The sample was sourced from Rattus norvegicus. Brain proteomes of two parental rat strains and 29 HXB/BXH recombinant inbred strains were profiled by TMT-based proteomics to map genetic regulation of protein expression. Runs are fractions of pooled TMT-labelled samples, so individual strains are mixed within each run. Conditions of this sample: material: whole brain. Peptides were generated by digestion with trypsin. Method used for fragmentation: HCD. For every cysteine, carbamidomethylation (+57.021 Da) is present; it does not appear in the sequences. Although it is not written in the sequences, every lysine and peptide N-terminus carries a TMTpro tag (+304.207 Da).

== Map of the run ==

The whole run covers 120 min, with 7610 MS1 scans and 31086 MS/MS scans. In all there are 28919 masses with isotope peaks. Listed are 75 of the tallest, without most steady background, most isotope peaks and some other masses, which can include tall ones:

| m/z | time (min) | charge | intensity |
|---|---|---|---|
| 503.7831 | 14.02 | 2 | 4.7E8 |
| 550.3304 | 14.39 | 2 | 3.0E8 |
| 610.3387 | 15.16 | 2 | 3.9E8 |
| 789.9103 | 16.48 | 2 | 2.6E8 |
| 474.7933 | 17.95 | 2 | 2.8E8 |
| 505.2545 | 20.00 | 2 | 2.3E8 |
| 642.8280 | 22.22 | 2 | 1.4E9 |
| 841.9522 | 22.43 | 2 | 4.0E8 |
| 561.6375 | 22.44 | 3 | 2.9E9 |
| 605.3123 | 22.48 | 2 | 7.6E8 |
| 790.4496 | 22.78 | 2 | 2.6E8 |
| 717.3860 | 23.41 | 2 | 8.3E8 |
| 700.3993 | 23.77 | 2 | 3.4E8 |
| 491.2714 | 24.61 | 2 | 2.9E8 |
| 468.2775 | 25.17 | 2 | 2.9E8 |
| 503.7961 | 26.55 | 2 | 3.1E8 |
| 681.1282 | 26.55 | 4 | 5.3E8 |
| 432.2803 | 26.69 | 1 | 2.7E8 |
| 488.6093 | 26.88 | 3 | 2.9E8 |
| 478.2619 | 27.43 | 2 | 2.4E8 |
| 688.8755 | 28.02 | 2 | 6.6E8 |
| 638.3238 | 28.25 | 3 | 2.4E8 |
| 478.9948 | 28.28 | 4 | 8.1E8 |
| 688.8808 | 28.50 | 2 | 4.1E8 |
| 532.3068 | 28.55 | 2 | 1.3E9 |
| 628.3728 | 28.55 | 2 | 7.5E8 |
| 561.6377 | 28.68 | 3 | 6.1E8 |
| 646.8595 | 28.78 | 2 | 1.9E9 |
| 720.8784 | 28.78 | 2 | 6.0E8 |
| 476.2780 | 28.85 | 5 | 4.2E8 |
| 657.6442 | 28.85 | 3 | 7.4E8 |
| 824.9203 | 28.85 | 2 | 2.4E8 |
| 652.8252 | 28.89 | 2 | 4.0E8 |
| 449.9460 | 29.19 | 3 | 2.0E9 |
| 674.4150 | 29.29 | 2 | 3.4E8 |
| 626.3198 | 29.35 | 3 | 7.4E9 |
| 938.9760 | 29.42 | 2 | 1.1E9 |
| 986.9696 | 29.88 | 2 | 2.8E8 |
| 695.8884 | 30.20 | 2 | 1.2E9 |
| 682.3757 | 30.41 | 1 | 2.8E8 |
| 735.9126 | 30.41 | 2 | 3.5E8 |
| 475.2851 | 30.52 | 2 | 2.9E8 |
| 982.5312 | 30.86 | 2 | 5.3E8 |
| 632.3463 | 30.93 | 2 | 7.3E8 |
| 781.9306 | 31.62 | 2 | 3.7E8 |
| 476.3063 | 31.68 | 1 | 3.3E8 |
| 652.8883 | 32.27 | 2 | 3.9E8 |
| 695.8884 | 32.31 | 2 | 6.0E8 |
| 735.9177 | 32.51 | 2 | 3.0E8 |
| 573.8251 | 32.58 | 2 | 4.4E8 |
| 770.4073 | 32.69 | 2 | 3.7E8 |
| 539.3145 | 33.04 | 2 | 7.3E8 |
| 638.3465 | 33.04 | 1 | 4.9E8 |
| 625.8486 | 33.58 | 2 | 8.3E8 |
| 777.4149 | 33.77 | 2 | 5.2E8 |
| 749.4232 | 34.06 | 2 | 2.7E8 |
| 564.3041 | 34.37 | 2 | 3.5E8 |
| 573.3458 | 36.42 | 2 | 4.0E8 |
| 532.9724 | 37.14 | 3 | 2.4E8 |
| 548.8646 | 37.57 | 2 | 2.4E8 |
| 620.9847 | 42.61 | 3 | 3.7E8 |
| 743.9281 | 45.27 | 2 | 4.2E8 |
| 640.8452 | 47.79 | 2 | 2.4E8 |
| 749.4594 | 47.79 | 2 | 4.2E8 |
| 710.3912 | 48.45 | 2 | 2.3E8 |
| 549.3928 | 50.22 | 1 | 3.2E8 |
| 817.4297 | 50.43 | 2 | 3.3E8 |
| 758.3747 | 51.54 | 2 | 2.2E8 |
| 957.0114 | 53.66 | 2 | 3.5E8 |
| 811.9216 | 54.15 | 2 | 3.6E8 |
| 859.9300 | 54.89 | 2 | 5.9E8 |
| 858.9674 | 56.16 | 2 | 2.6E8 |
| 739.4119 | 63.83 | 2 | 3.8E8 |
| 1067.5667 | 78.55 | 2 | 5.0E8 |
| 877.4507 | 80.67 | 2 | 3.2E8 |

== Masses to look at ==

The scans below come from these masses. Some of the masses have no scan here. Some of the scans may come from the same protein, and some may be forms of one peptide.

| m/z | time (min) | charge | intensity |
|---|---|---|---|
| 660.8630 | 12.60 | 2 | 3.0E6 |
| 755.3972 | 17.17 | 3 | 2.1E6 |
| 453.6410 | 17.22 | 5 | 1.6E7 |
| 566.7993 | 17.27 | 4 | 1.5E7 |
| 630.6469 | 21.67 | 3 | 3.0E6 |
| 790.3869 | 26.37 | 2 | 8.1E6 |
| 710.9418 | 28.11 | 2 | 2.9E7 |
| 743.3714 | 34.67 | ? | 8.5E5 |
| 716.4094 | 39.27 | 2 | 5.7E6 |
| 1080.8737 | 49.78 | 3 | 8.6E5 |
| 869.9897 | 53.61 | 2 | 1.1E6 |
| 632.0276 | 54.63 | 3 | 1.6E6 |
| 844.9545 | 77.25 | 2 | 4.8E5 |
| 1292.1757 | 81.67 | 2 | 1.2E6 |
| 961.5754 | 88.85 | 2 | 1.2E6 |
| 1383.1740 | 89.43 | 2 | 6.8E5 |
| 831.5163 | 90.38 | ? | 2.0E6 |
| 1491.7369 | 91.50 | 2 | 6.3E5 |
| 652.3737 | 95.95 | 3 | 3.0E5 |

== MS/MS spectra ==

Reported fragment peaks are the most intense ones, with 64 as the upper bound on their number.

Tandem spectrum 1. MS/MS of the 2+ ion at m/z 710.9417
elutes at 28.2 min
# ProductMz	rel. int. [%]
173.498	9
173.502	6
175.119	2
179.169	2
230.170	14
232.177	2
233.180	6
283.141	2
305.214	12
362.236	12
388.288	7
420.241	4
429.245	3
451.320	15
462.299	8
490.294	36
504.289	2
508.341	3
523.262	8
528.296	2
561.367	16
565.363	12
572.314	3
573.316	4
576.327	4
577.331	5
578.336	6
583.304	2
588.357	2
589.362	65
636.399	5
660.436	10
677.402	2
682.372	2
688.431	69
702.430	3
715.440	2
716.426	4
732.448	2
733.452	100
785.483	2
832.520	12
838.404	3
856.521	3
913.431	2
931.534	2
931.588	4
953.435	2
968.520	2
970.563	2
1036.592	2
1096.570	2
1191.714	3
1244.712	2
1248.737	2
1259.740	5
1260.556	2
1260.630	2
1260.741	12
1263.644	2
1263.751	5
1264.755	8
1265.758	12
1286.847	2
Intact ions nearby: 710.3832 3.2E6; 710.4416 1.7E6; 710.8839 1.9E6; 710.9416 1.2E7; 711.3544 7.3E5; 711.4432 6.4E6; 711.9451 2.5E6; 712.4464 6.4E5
Peaks accounted for:
- 451.320: y1
- 565.363: y2
- 636.399: y3
- 733.452: y4
- 832.520: y5
- 931.588: y6
- 362.236: b1
- 490.294: b2
- 589.362: b3
- 688.431: b4
- 785.483: b5
- 856.521: b6
- 970.563: b7
- 715.440: y4-H2O
- 716.426: y4-NH3
- 462.299: a2
- 561.367: a3
- 660.436: a4
- 702.430: prec-NH3++
- 283.141: int(PAN)
- 305.214: intact tag
Peptide: GQVVPANK, probability 99%

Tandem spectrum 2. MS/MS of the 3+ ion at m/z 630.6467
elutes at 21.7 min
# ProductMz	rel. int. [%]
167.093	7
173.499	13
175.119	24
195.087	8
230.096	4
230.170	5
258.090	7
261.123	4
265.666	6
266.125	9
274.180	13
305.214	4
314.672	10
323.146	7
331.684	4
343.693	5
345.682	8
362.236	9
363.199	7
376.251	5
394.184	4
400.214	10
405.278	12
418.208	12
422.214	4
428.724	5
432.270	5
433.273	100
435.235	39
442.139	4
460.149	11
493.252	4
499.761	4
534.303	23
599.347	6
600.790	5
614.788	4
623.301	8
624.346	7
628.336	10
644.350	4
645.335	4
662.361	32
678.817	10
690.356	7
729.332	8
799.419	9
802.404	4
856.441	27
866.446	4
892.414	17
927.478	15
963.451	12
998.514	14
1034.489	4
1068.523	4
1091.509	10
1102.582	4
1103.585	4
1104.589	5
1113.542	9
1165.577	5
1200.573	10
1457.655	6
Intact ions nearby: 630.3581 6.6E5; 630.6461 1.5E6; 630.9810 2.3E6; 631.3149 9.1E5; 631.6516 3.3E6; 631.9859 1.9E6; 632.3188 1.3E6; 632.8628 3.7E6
Peaks accounted for:
- 175.119: y1
- 435.235: y3
- 534.303: y4
- 662.361: y5
- 331.684: y5++
- 799.419: y6
- 400.214: y6++
- 856.441: y7
- 428.724: y7++
- 927.478: y8
- 998.514: y9
- 499.761: y9++
- 1113.542: y10
- 1200.573: y11
- 600.790: y11++
- 1457.655: y13
- 729.332: y13++
- 362.236: b1
- 433.273: b2
- 690.356: b4
- 892.414: b6
- 963.451: b7
- 1034.489: b8
- 1091.509: b9
- 614.788: b10++
- 678.817: b11++
- 418.208: y3-NH3
- 645.335: y5-NH3
- 405.278: a2
- 167.093: int(GH-CO)
- 195.087: int(GH)
- 230.096: int(PC-CO)
- 258.090: int(PC)
- 261.123: int(PY)
- 266.125: int(HQ)
- 323.146: int(GHQ)
- 394.184: int(AGHQ)
- 422.214: int(GHQV)
- 460.149: int(PCSD)
- 305.214: intact tag
Peptide: GAPCSDAAGHQVPYR, probability 99%

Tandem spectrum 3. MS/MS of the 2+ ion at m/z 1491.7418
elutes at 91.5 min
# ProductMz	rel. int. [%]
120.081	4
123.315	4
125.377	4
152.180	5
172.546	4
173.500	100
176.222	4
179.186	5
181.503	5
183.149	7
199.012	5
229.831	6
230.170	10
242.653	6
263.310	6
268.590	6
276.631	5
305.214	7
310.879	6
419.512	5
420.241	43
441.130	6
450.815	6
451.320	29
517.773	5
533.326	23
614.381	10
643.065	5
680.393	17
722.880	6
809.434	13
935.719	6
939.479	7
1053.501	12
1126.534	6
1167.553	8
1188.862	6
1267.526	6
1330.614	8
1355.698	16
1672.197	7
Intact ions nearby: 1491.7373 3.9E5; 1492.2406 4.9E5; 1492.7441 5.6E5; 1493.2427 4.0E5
Peaks accounted for:
- 451.320: y1
- 614.381: y2
- 1355.698: y9
- 420.241: b1
- 533.326: b2
- 680.393: b3
- 809.434: b4
- 1053.501: b6
- 1167.553: b7
- 1330.614: b8
- 120.081: imm F
- 305.214: intact tag
Peptide: DIFEEDNYSPIPIGSEEEYK, probability 99%

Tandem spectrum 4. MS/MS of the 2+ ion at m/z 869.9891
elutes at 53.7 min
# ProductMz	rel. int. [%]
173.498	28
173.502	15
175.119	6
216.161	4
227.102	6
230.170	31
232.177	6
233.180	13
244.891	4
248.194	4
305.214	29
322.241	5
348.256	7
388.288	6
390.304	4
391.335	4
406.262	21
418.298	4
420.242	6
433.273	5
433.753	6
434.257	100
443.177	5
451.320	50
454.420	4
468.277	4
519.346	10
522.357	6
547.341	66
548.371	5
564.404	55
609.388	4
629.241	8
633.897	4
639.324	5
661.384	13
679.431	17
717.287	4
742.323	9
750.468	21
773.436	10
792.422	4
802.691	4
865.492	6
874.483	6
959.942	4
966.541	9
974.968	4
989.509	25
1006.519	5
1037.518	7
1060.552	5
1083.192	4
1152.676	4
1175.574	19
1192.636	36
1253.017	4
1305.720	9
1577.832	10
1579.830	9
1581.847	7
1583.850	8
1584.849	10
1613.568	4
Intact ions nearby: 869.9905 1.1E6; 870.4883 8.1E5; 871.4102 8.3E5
Peaks accounted for:
- 451.320: y1
- 564.404: y2
- 679.431: y3
- 750.468: y4
- 865.492: y5
- 966.541: y6
- 1192.636: y8
- 1305.720: y9
- 434.257: b1
- 547.341: b2
- 773.436: b4
- 874.483: b5
- 989.509: b6
- 1060.552: b7
- 1175.574: b8
- 406.262: a1
- 519.346: a2
- 227.102: int(PE)
- 443.177: int(PETD)
- 629.241: int(PETDAD)
- 305.214: intact tag
Peptide: ELPETDADLK, probability 99%

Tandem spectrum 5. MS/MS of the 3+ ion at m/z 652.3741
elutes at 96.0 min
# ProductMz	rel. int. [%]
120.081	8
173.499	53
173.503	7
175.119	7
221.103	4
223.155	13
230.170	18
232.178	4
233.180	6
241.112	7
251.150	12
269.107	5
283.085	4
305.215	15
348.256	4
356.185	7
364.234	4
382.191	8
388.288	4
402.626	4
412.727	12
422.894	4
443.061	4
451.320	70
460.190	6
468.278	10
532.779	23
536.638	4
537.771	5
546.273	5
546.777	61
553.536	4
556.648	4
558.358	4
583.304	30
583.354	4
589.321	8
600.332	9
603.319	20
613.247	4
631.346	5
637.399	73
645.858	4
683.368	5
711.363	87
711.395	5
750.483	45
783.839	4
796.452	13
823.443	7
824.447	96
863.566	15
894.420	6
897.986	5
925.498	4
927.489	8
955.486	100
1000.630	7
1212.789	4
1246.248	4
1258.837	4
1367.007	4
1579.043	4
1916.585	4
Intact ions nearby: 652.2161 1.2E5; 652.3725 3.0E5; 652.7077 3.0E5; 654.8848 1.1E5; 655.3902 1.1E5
Peaks accounted for:
- 451.320: y1
- 637.399: y2
- 750.483: y3
- 863.566: y4
- 1000.630: y5
- 468.278: b1
- 583.304: b2
- 711.363: b3
- 824.447: b4
- 955.486: b5
- 546.777: b6++
- 603.319: b7++
- 537.771: b6-H2O++
- 683.368: a3
- 796.452: a4
- 927.489: a5
- 223.155: int(HL-CO)
- 241.112: int(MH-CO)
- 251.150: int(HL)
- 269.107: int(MH)
- 364.234: int(HLL)
- 382.191: int(LMH)
- 305.215: intact tag
Peptide: YDQLMHLLWK, probability 99%

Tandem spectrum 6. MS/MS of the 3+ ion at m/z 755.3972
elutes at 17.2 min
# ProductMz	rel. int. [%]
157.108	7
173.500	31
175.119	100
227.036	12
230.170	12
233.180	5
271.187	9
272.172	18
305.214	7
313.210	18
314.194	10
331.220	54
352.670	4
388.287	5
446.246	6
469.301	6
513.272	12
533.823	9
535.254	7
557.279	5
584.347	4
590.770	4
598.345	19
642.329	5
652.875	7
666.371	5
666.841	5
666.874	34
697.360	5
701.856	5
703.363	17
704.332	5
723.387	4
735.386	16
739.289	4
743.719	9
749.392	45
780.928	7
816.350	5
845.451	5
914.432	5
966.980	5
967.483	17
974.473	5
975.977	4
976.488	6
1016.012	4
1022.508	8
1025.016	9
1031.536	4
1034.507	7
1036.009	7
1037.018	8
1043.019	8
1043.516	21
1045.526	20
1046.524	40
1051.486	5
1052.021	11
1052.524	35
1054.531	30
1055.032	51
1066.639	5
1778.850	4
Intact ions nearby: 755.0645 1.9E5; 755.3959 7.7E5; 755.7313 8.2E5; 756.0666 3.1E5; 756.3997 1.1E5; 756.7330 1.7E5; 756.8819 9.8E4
Peaks accounted for:
- 175.119: y1
- 331.220: y2
- 446.246: y3
- 704.332: y5
- 352.670: y5++
- 535.254: y8++
- 469.301: b3++
- 1066.639: b4
- 533.823: b4++
- 598.345: b5++
- 666.874: b6++
- 780.928: b8++
- 845.451: b9++
- 967.483: b11++
- 157.108: y1-H2O
- 313.210: y2-H2O
- 314.194: y2-NH3
- 557.279: y4-H2O
- 816.350: y6-NH3
- 914.432: y7-H2O
- 1051.486: y8-H2O
- 590.770: y9-H2O++
- 1037.018: b12-NH3++
- 749.392: prec-H2O+++
- 305.214: intact tag
Peptide: KAEEEHVEEEDRR, probability 99%

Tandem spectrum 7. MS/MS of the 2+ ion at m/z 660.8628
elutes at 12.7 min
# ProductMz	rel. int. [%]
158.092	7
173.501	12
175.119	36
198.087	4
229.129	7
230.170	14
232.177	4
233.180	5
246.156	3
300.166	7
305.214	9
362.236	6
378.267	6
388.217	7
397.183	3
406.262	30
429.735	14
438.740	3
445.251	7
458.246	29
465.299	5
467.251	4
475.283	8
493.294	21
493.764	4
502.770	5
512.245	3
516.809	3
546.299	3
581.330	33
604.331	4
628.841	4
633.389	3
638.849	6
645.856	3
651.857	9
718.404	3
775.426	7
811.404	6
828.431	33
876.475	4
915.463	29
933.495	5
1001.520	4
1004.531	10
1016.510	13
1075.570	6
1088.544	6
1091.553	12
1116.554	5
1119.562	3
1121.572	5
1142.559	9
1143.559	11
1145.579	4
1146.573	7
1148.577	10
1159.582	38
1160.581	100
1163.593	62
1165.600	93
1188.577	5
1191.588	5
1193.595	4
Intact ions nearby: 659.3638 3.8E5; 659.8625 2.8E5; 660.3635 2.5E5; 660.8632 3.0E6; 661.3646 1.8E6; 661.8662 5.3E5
Peaks accounted for:
- 175.119: y1
- 246.156: y2
- 445.251: y5
- 546.299: y6
- 828.431: y10
- 915.463: y11
- 406.262: b1
- 493.294: b2
- 718.404: b5
- 775.426: b6
- 876.475: b7
- 933.495: b8
- 1004.531: b9
- 1075.570: b10
- 158.092: y1-NH3
- 229.129: y2-NH3
- 300.166: y3-NH3
- 811.404: y10-NH3
- 475.283: b2-H2O
- 378.267: a1
- 465.299: a2
- 651.857: prec-H2O++
- 305.214: intact tag
Peptide: TSPAGGTGAAAR, probability 99%

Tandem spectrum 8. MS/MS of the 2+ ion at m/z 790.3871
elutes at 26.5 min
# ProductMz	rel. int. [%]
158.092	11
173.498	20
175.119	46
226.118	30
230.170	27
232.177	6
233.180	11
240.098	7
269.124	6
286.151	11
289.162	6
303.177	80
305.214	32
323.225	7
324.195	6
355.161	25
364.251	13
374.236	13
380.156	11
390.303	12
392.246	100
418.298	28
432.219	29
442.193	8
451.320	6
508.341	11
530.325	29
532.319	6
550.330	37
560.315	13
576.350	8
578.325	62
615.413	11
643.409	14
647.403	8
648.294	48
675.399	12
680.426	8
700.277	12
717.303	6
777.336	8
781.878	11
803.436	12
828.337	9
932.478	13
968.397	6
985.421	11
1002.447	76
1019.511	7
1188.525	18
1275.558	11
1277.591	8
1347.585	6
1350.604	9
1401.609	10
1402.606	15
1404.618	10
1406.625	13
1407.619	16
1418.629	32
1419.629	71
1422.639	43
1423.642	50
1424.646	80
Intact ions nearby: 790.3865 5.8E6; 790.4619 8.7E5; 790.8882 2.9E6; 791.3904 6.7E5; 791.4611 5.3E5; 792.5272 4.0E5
Peaks accounted for:
- 175.119: y1
- 303.177: y2
- 432.219: y3
- 648.294: y5
- 777.336: y6
- 1002.447: y8
- 1188.525: y9
- 392.246: b1
- 578.325: b2
- 803.436: b4
- 932.478: b5
- 1019.511: b6
- 1277.591: b8
- 158.092: y1-NH3
- 286.151: y2-NH3
- 985.421: y8-NH3
- 560.315: b2-H2O
- 364.251: a1
- 550.330: a2
- 781.878: prec-NH3++
- 226.118: int(PQ)
- 355.161: int(PQE)
- 442.193: int(PQES)
- 700.277: int(PQESEE)
- 305.214: intact tag
Peptide: SWPQESEEQR, probability 99%

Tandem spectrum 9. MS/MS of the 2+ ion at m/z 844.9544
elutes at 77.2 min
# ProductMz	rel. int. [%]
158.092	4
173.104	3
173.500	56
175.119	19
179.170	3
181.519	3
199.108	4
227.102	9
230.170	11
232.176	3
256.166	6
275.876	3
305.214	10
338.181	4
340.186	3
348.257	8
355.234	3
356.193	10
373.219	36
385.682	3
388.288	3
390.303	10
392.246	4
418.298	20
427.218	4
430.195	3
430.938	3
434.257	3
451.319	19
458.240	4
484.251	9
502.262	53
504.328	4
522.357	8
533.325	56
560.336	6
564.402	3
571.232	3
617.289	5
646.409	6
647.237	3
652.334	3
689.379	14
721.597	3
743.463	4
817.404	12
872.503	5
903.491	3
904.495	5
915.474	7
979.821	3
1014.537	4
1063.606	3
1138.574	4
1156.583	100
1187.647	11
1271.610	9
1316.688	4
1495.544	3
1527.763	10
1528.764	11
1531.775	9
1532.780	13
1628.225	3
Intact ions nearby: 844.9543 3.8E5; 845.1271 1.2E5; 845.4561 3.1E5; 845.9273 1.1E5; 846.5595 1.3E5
Peaks accounted for:
- 175.119: y1
- 373.219: y3
- 502.262: y4
- 617.289: y5
- 817.404: y7
- 1156.583: y10
- 1271.610: y11
- 418.298: b1
- 533.325: b2
- 743.463: b4
- 872.503: b5
- 1187.647: b8
- 1316.688: b9
- 158.092: y1-NH3
- 356.193: y3-NH3
- 484.251: y4-H2O
- 1138.574: y10-H2O
- 390.303: a1
- 199.108: int(PT)
- 227.102: int(EP)
- 340.186: int(PLE)
- 427.218: int(PLES)
- 305.214: intact tag
Peptide: LDPLESLDEPTR, probability 99%

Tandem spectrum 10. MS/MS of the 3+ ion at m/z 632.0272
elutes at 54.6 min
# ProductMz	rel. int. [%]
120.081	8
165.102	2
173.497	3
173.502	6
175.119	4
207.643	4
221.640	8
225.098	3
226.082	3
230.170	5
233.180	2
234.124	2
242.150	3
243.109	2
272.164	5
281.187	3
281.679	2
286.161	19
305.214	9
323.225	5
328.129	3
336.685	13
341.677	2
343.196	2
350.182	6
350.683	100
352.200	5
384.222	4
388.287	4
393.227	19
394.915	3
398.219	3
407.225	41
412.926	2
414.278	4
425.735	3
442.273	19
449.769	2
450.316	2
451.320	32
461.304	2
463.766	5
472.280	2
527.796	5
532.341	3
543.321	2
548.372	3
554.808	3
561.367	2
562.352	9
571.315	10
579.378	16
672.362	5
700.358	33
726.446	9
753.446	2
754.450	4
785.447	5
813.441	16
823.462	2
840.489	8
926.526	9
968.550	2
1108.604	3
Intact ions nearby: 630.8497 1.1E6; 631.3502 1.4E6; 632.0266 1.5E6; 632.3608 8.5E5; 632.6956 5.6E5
Peaks accounted for:
- 451.320: y1
- 579.378: y2
- 726.446: y3
- 840.489: y4
- 968.550: y5
- 442.273: b1
- 221.640: b1++
- 571.315: b2
- 286.161: b2++
- 700.358: b3
- 350.683: b3++
- 813.441: b4
- 407.225: b4++
- 926.526: b5
- 463.766: b5++
- 527.796: b6++
- 561.367: y2-H2O
- 562.352: y2-NH3
- 281.679: y2-NH3++
- 823.462: y4-NH3
- 341.677: b3-H2O++
- 398.219: b4-H2O++
- 414.278: a1
- 543.321: a2
- 672.362: a3
- 785.447: a4
- 242.150: int(LQ)
- 243.109: int(QN)
- 120.081: imm F
- 305.214: intact tag
Peptide: HEEILQNFQK, probability 99%

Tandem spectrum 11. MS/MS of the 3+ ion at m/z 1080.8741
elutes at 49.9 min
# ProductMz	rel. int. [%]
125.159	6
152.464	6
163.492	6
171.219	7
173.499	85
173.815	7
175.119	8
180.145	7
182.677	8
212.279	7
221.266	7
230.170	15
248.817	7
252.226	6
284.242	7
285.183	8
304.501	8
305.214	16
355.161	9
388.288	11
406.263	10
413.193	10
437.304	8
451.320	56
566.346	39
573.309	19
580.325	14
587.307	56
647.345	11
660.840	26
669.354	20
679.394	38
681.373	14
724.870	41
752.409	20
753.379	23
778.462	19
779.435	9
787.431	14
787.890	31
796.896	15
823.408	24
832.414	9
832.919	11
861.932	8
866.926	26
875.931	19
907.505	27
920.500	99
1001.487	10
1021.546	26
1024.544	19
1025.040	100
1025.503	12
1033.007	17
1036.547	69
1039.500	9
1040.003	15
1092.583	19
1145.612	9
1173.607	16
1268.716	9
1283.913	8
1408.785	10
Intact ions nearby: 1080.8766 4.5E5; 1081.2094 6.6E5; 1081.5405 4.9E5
Peaks accounted for:
- 451.320: y1
- 566.346: y2
- 681.373: y3
- 752.409: y4
- 920.500: y6
- 1021.546: y7
- 1092.583: y8
- 406.263: b1
- 580.325: b3
- 679.394: b4
- 778.462: b5
- 907.505: b6
- 1036.547: b7
- 1173.607: b8
- 587.307: b8++
- 660.840: b9++
- 724.870: b10++
- 753.379: b11++
- 796.896: b12++
- 832.414: b13++
- 875.931: b14++
- 1039.500: b17++
- 1145.612: y9-H2O
- 573.309: y9-H2O++
- 1025.503: y18-H2O++
- 787.890: b12-H2O++
- 823.408: b13-H2O++
- 866.926: b14-H2O++
- 355.161: int(PAAD)
- 413.193: int(HFQ)
- 305.214: intact tag
- 832.919: b13++ iso1
- 1040.003: b17++ iso1
Peptide: TSSVVEEHFQGSASPTEAATPAADDK, probability 99%

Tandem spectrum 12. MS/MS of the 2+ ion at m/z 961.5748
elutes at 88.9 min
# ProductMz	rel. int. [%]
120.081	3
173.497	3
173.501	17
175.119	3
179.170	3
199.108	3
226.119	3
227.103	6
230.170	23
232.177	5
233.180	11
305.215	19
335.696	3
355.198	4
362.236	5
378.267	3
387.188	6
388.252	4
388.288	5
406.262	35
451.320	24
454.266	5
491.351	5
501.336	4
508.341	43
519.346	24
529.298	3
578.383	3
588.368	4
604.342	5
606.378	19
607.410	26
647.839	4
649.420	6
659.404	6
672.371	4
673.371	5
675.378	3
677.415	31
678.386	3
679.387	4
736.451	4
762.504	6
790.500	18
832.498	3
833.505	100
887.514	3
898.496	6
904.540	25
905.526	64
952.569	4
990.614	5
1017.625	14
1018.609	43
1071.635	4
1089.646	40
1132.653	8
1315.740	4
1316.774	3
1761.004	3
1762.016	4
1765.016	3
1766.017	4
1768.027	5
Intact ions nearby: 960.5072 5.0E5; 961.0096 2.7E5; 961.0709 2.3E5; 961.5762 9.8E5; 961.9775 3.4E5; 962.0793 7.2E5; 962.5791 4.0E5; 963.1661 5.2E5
Peaks accounted for:
- 451.320: y1
- 508.341: y2
- 607.410: y3
- 736.451: y4
- 833.505: y5
- 904.540: y6
- 1017.625: y7
- 1132.653: y8
- 1316.774: y10
- 406.262: b1
- 519.346: b2
- 606.378: b3
- 677.415: b4
- 790.500: b5
- 905.526: b6
- 1018.609: b7
- 1089.646: b8
- 1315.740: b10
- 501.336: b2-H2O
- 588.368: b3-H2O
- 659.404: b4-H2O
- 887.514: b6-H2O
- 1071.635: b8-H2O
- 378.267: a1
- 491.351: a2
- 578.383: a3
- 649.420: a4
- 762.504: a5
- 990.614: a7
- 952.569: prec-H2O++
- 199.108: int(PE-CO)
- 227.103: int(PE)
- 387.188: int(SALD)
- 305.215: intact tag
Peptide: TISALDLAPEVGK, probability 99%

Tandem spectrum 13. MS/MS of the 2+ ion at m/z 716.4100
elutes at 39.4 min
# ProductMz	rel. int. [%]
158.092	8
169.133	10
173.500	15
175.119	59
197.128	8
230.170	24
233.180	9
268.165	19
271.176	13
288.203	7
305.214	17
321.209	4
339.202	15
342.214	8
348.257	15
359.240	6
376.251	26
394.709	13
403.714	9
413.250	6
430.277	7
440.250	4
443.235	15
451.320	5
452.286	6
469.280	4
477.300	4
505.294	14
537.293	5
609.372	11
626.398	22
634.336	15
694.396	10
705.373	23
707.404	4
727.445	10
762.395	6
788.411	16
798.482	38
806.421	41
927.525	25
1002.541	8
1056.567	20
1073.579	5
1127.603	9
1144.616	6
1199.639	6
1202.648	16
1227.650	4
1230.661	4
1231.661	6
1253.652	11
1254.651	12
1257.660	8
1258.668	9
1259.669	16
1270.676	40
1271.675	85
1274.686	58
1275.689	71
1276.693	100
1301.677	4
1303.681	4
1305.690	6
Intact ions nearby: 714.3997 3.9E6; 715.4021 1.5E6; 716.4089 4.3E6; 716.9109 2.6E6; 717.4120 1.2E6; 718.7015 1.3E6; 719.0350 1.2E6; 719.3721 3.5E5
Peaks accounted for:
- 175.119: y1
- 288.203: y2
- 359.240: y3
- 430.277: y4
- 626.398: y6
- 727.445: y7
- 798.482: y8
- 927.525: y9
- 1056.567: y10
- 376.251: b1
- 505.294: b2
- 634.336: b3
- 705.373: b4
- 806.421: b5
- 1002.541: b7
- 1073.579: b8
- 1144.616: b9
- 158.092: y1-NH3
- 271.176: y2-NH3
- 342.214: y3-NH3
- 413.250: y4-NH3
- 609.372: y6-NH3
- 788.411: b5-H2O
- 348.257: a1
- 477.300: a2
- 707.404: prec-H2O++
- 268.165: int(PVA)
- 339.202: int(PVAA)
- 452.286: int(PVAAL)
- 305.214: intact tag
Peptide: AEEATPVAALR, probability 99%

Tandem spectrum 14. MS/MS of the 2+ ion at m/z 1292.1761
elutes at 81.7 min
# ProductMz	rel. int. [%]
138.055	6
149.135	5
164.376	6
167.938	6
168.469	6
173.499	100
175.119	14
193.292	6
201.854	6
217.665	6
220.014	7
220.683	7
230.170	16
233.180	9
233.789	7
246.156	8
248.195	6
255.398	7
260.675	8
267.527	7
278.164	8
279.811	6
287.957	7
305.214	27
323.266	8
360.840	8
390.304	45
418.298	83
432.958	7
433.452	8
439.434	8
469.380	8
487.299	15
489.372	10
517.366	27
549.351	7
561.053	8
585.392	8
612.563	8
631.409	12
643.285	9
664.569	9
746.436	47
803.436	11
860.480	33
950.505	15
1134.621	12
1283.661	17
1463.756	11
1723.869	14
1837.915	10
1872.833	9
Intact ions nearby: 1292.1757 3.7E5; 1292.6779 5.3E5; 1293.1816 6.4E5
Peaks accounted for:
- 175.119: y1
- 246.156: y2
- 487.299: y5
- 803.436: y8
- 950.505: y9
- 1134.621: y11
- 1463.756: y15
- 1723.869: y17
- 1837.915: y18
- 418.298: b1
- 517.366: b2
- 631.409: b3
- 746.436: b4
- 860.480: b5
- 390.304: a1
- 489.372: a2
- 1283.661: prec-NH3++
- 305.214: intact tag
Peptide: IVNDNPYGNGTAIFTTNGAIAR, probability 99%

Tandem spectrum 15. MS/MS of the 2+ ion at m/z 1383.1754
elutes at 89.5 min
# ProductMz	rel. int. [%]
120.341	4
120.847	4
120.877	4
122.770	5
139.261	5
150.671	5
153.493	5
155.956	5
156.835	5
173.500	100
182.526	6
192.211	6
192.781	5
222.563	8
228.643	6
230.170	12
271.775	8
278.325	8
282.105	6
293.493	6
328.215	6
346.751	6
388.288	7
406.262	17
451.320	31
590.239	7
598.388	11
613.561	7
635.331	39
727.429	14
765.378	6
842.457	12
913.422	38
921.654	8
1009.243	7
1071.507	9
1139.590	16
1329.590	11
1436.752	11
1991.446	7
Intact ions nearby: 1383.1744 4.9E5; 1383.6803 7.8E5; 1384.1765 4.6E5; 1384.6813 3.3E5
Peaks accounted for:
- 451.320: y1
- 598.388: y2
- 727.429: y3
- 842.457: y4
- 1139.590: y7
- 1436.752: y10
- 406.262: b1
- 635.331: b3
- 913.422: b5
- 1329.590: b8
Peptide: TNDYDWTEPLSPAEDEFK, probability 99%

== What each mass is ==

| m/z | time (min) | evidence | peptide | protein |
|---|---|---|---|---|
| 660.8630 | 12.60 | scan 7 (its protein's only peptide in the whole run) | TSPAGGTGAAAR | Shisa7 (rests on one peptide) |
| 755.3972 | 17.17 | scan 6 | KAEEEHVEEEDRR | Epb41l3 |
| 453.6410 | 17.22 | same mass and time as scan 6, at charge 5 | KAEEEHVEEEDRR | Epb41l3 |
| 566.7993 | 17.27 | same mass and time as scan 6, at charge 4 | KAEEEHVEEEDRR | Epb41l3 |
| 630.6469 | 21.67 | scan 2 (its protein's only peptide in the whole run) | GAPCSDAAGHQVPYR | Ctbs (rests on one peptide) |
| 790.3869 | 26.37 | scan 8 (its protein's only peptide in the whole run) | SWPQESEEQR | Ddrgk1 (rests on one peptide) |
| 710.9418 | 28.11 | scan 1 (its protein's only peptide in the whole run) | GQVVPANK | Synpo (rests on one peptide) |
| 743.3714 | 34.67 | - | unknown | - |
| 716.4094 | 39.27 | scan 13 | AEEATPVAALR | Epb41l3 |
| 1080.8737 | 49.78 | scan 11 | TSSVVEEHFQGSASPTEAATPAADDK | Zzef1 |
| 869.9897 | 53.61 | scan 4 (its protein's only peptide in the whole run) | ELPETDADLK | Hpf1 (rests on one peptide) |
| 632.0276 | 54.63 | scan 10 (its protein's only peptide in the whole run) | HEEILQNFQK | Clip1 (rests on one peptide) |
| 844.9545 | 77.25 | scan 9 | LDPLESLDEPTR | Zzef1 |
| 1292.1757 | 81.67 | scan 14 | IVNDNPYGNGTAIFTTNGAIAR | Aldh6a1 |
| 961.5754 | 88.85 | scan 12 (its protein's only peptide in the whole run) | TISALDLAPEVGK | Wdr54 (rests on one peptide) |
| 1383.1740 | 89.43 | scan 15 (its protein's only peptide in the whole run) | TNDYDWTEPLSPAEDEFK | Dpp9 (rests on one peptide) |
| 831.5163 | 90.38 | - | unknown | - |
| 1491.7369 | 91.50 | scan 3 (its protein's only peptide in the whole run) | DIFEEDNYSPIPIGSEEEYK | Exoc6 (rests on one peptide) |
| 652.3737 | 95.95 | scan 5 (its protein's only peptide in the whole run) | YDQLMHLLWK | Mt-nd1 (rests on one peptide) |

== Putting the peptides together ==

- Scans 6 and 13: 2 peptides of Erythrocyte membrane protein band 4.1-like 3 (Epb41l3, A6KF70). These scans cover residues 494-506 and 509-519 of its 1105 residues.
- Scans 9 and 11: 2 peptides of Zinc finger ZZ-type and EF-hand domain containing 1 (Zzef1, D3ZG78). These scans cover residues 1462-1487 and 2457-2468 of its 2965 residues.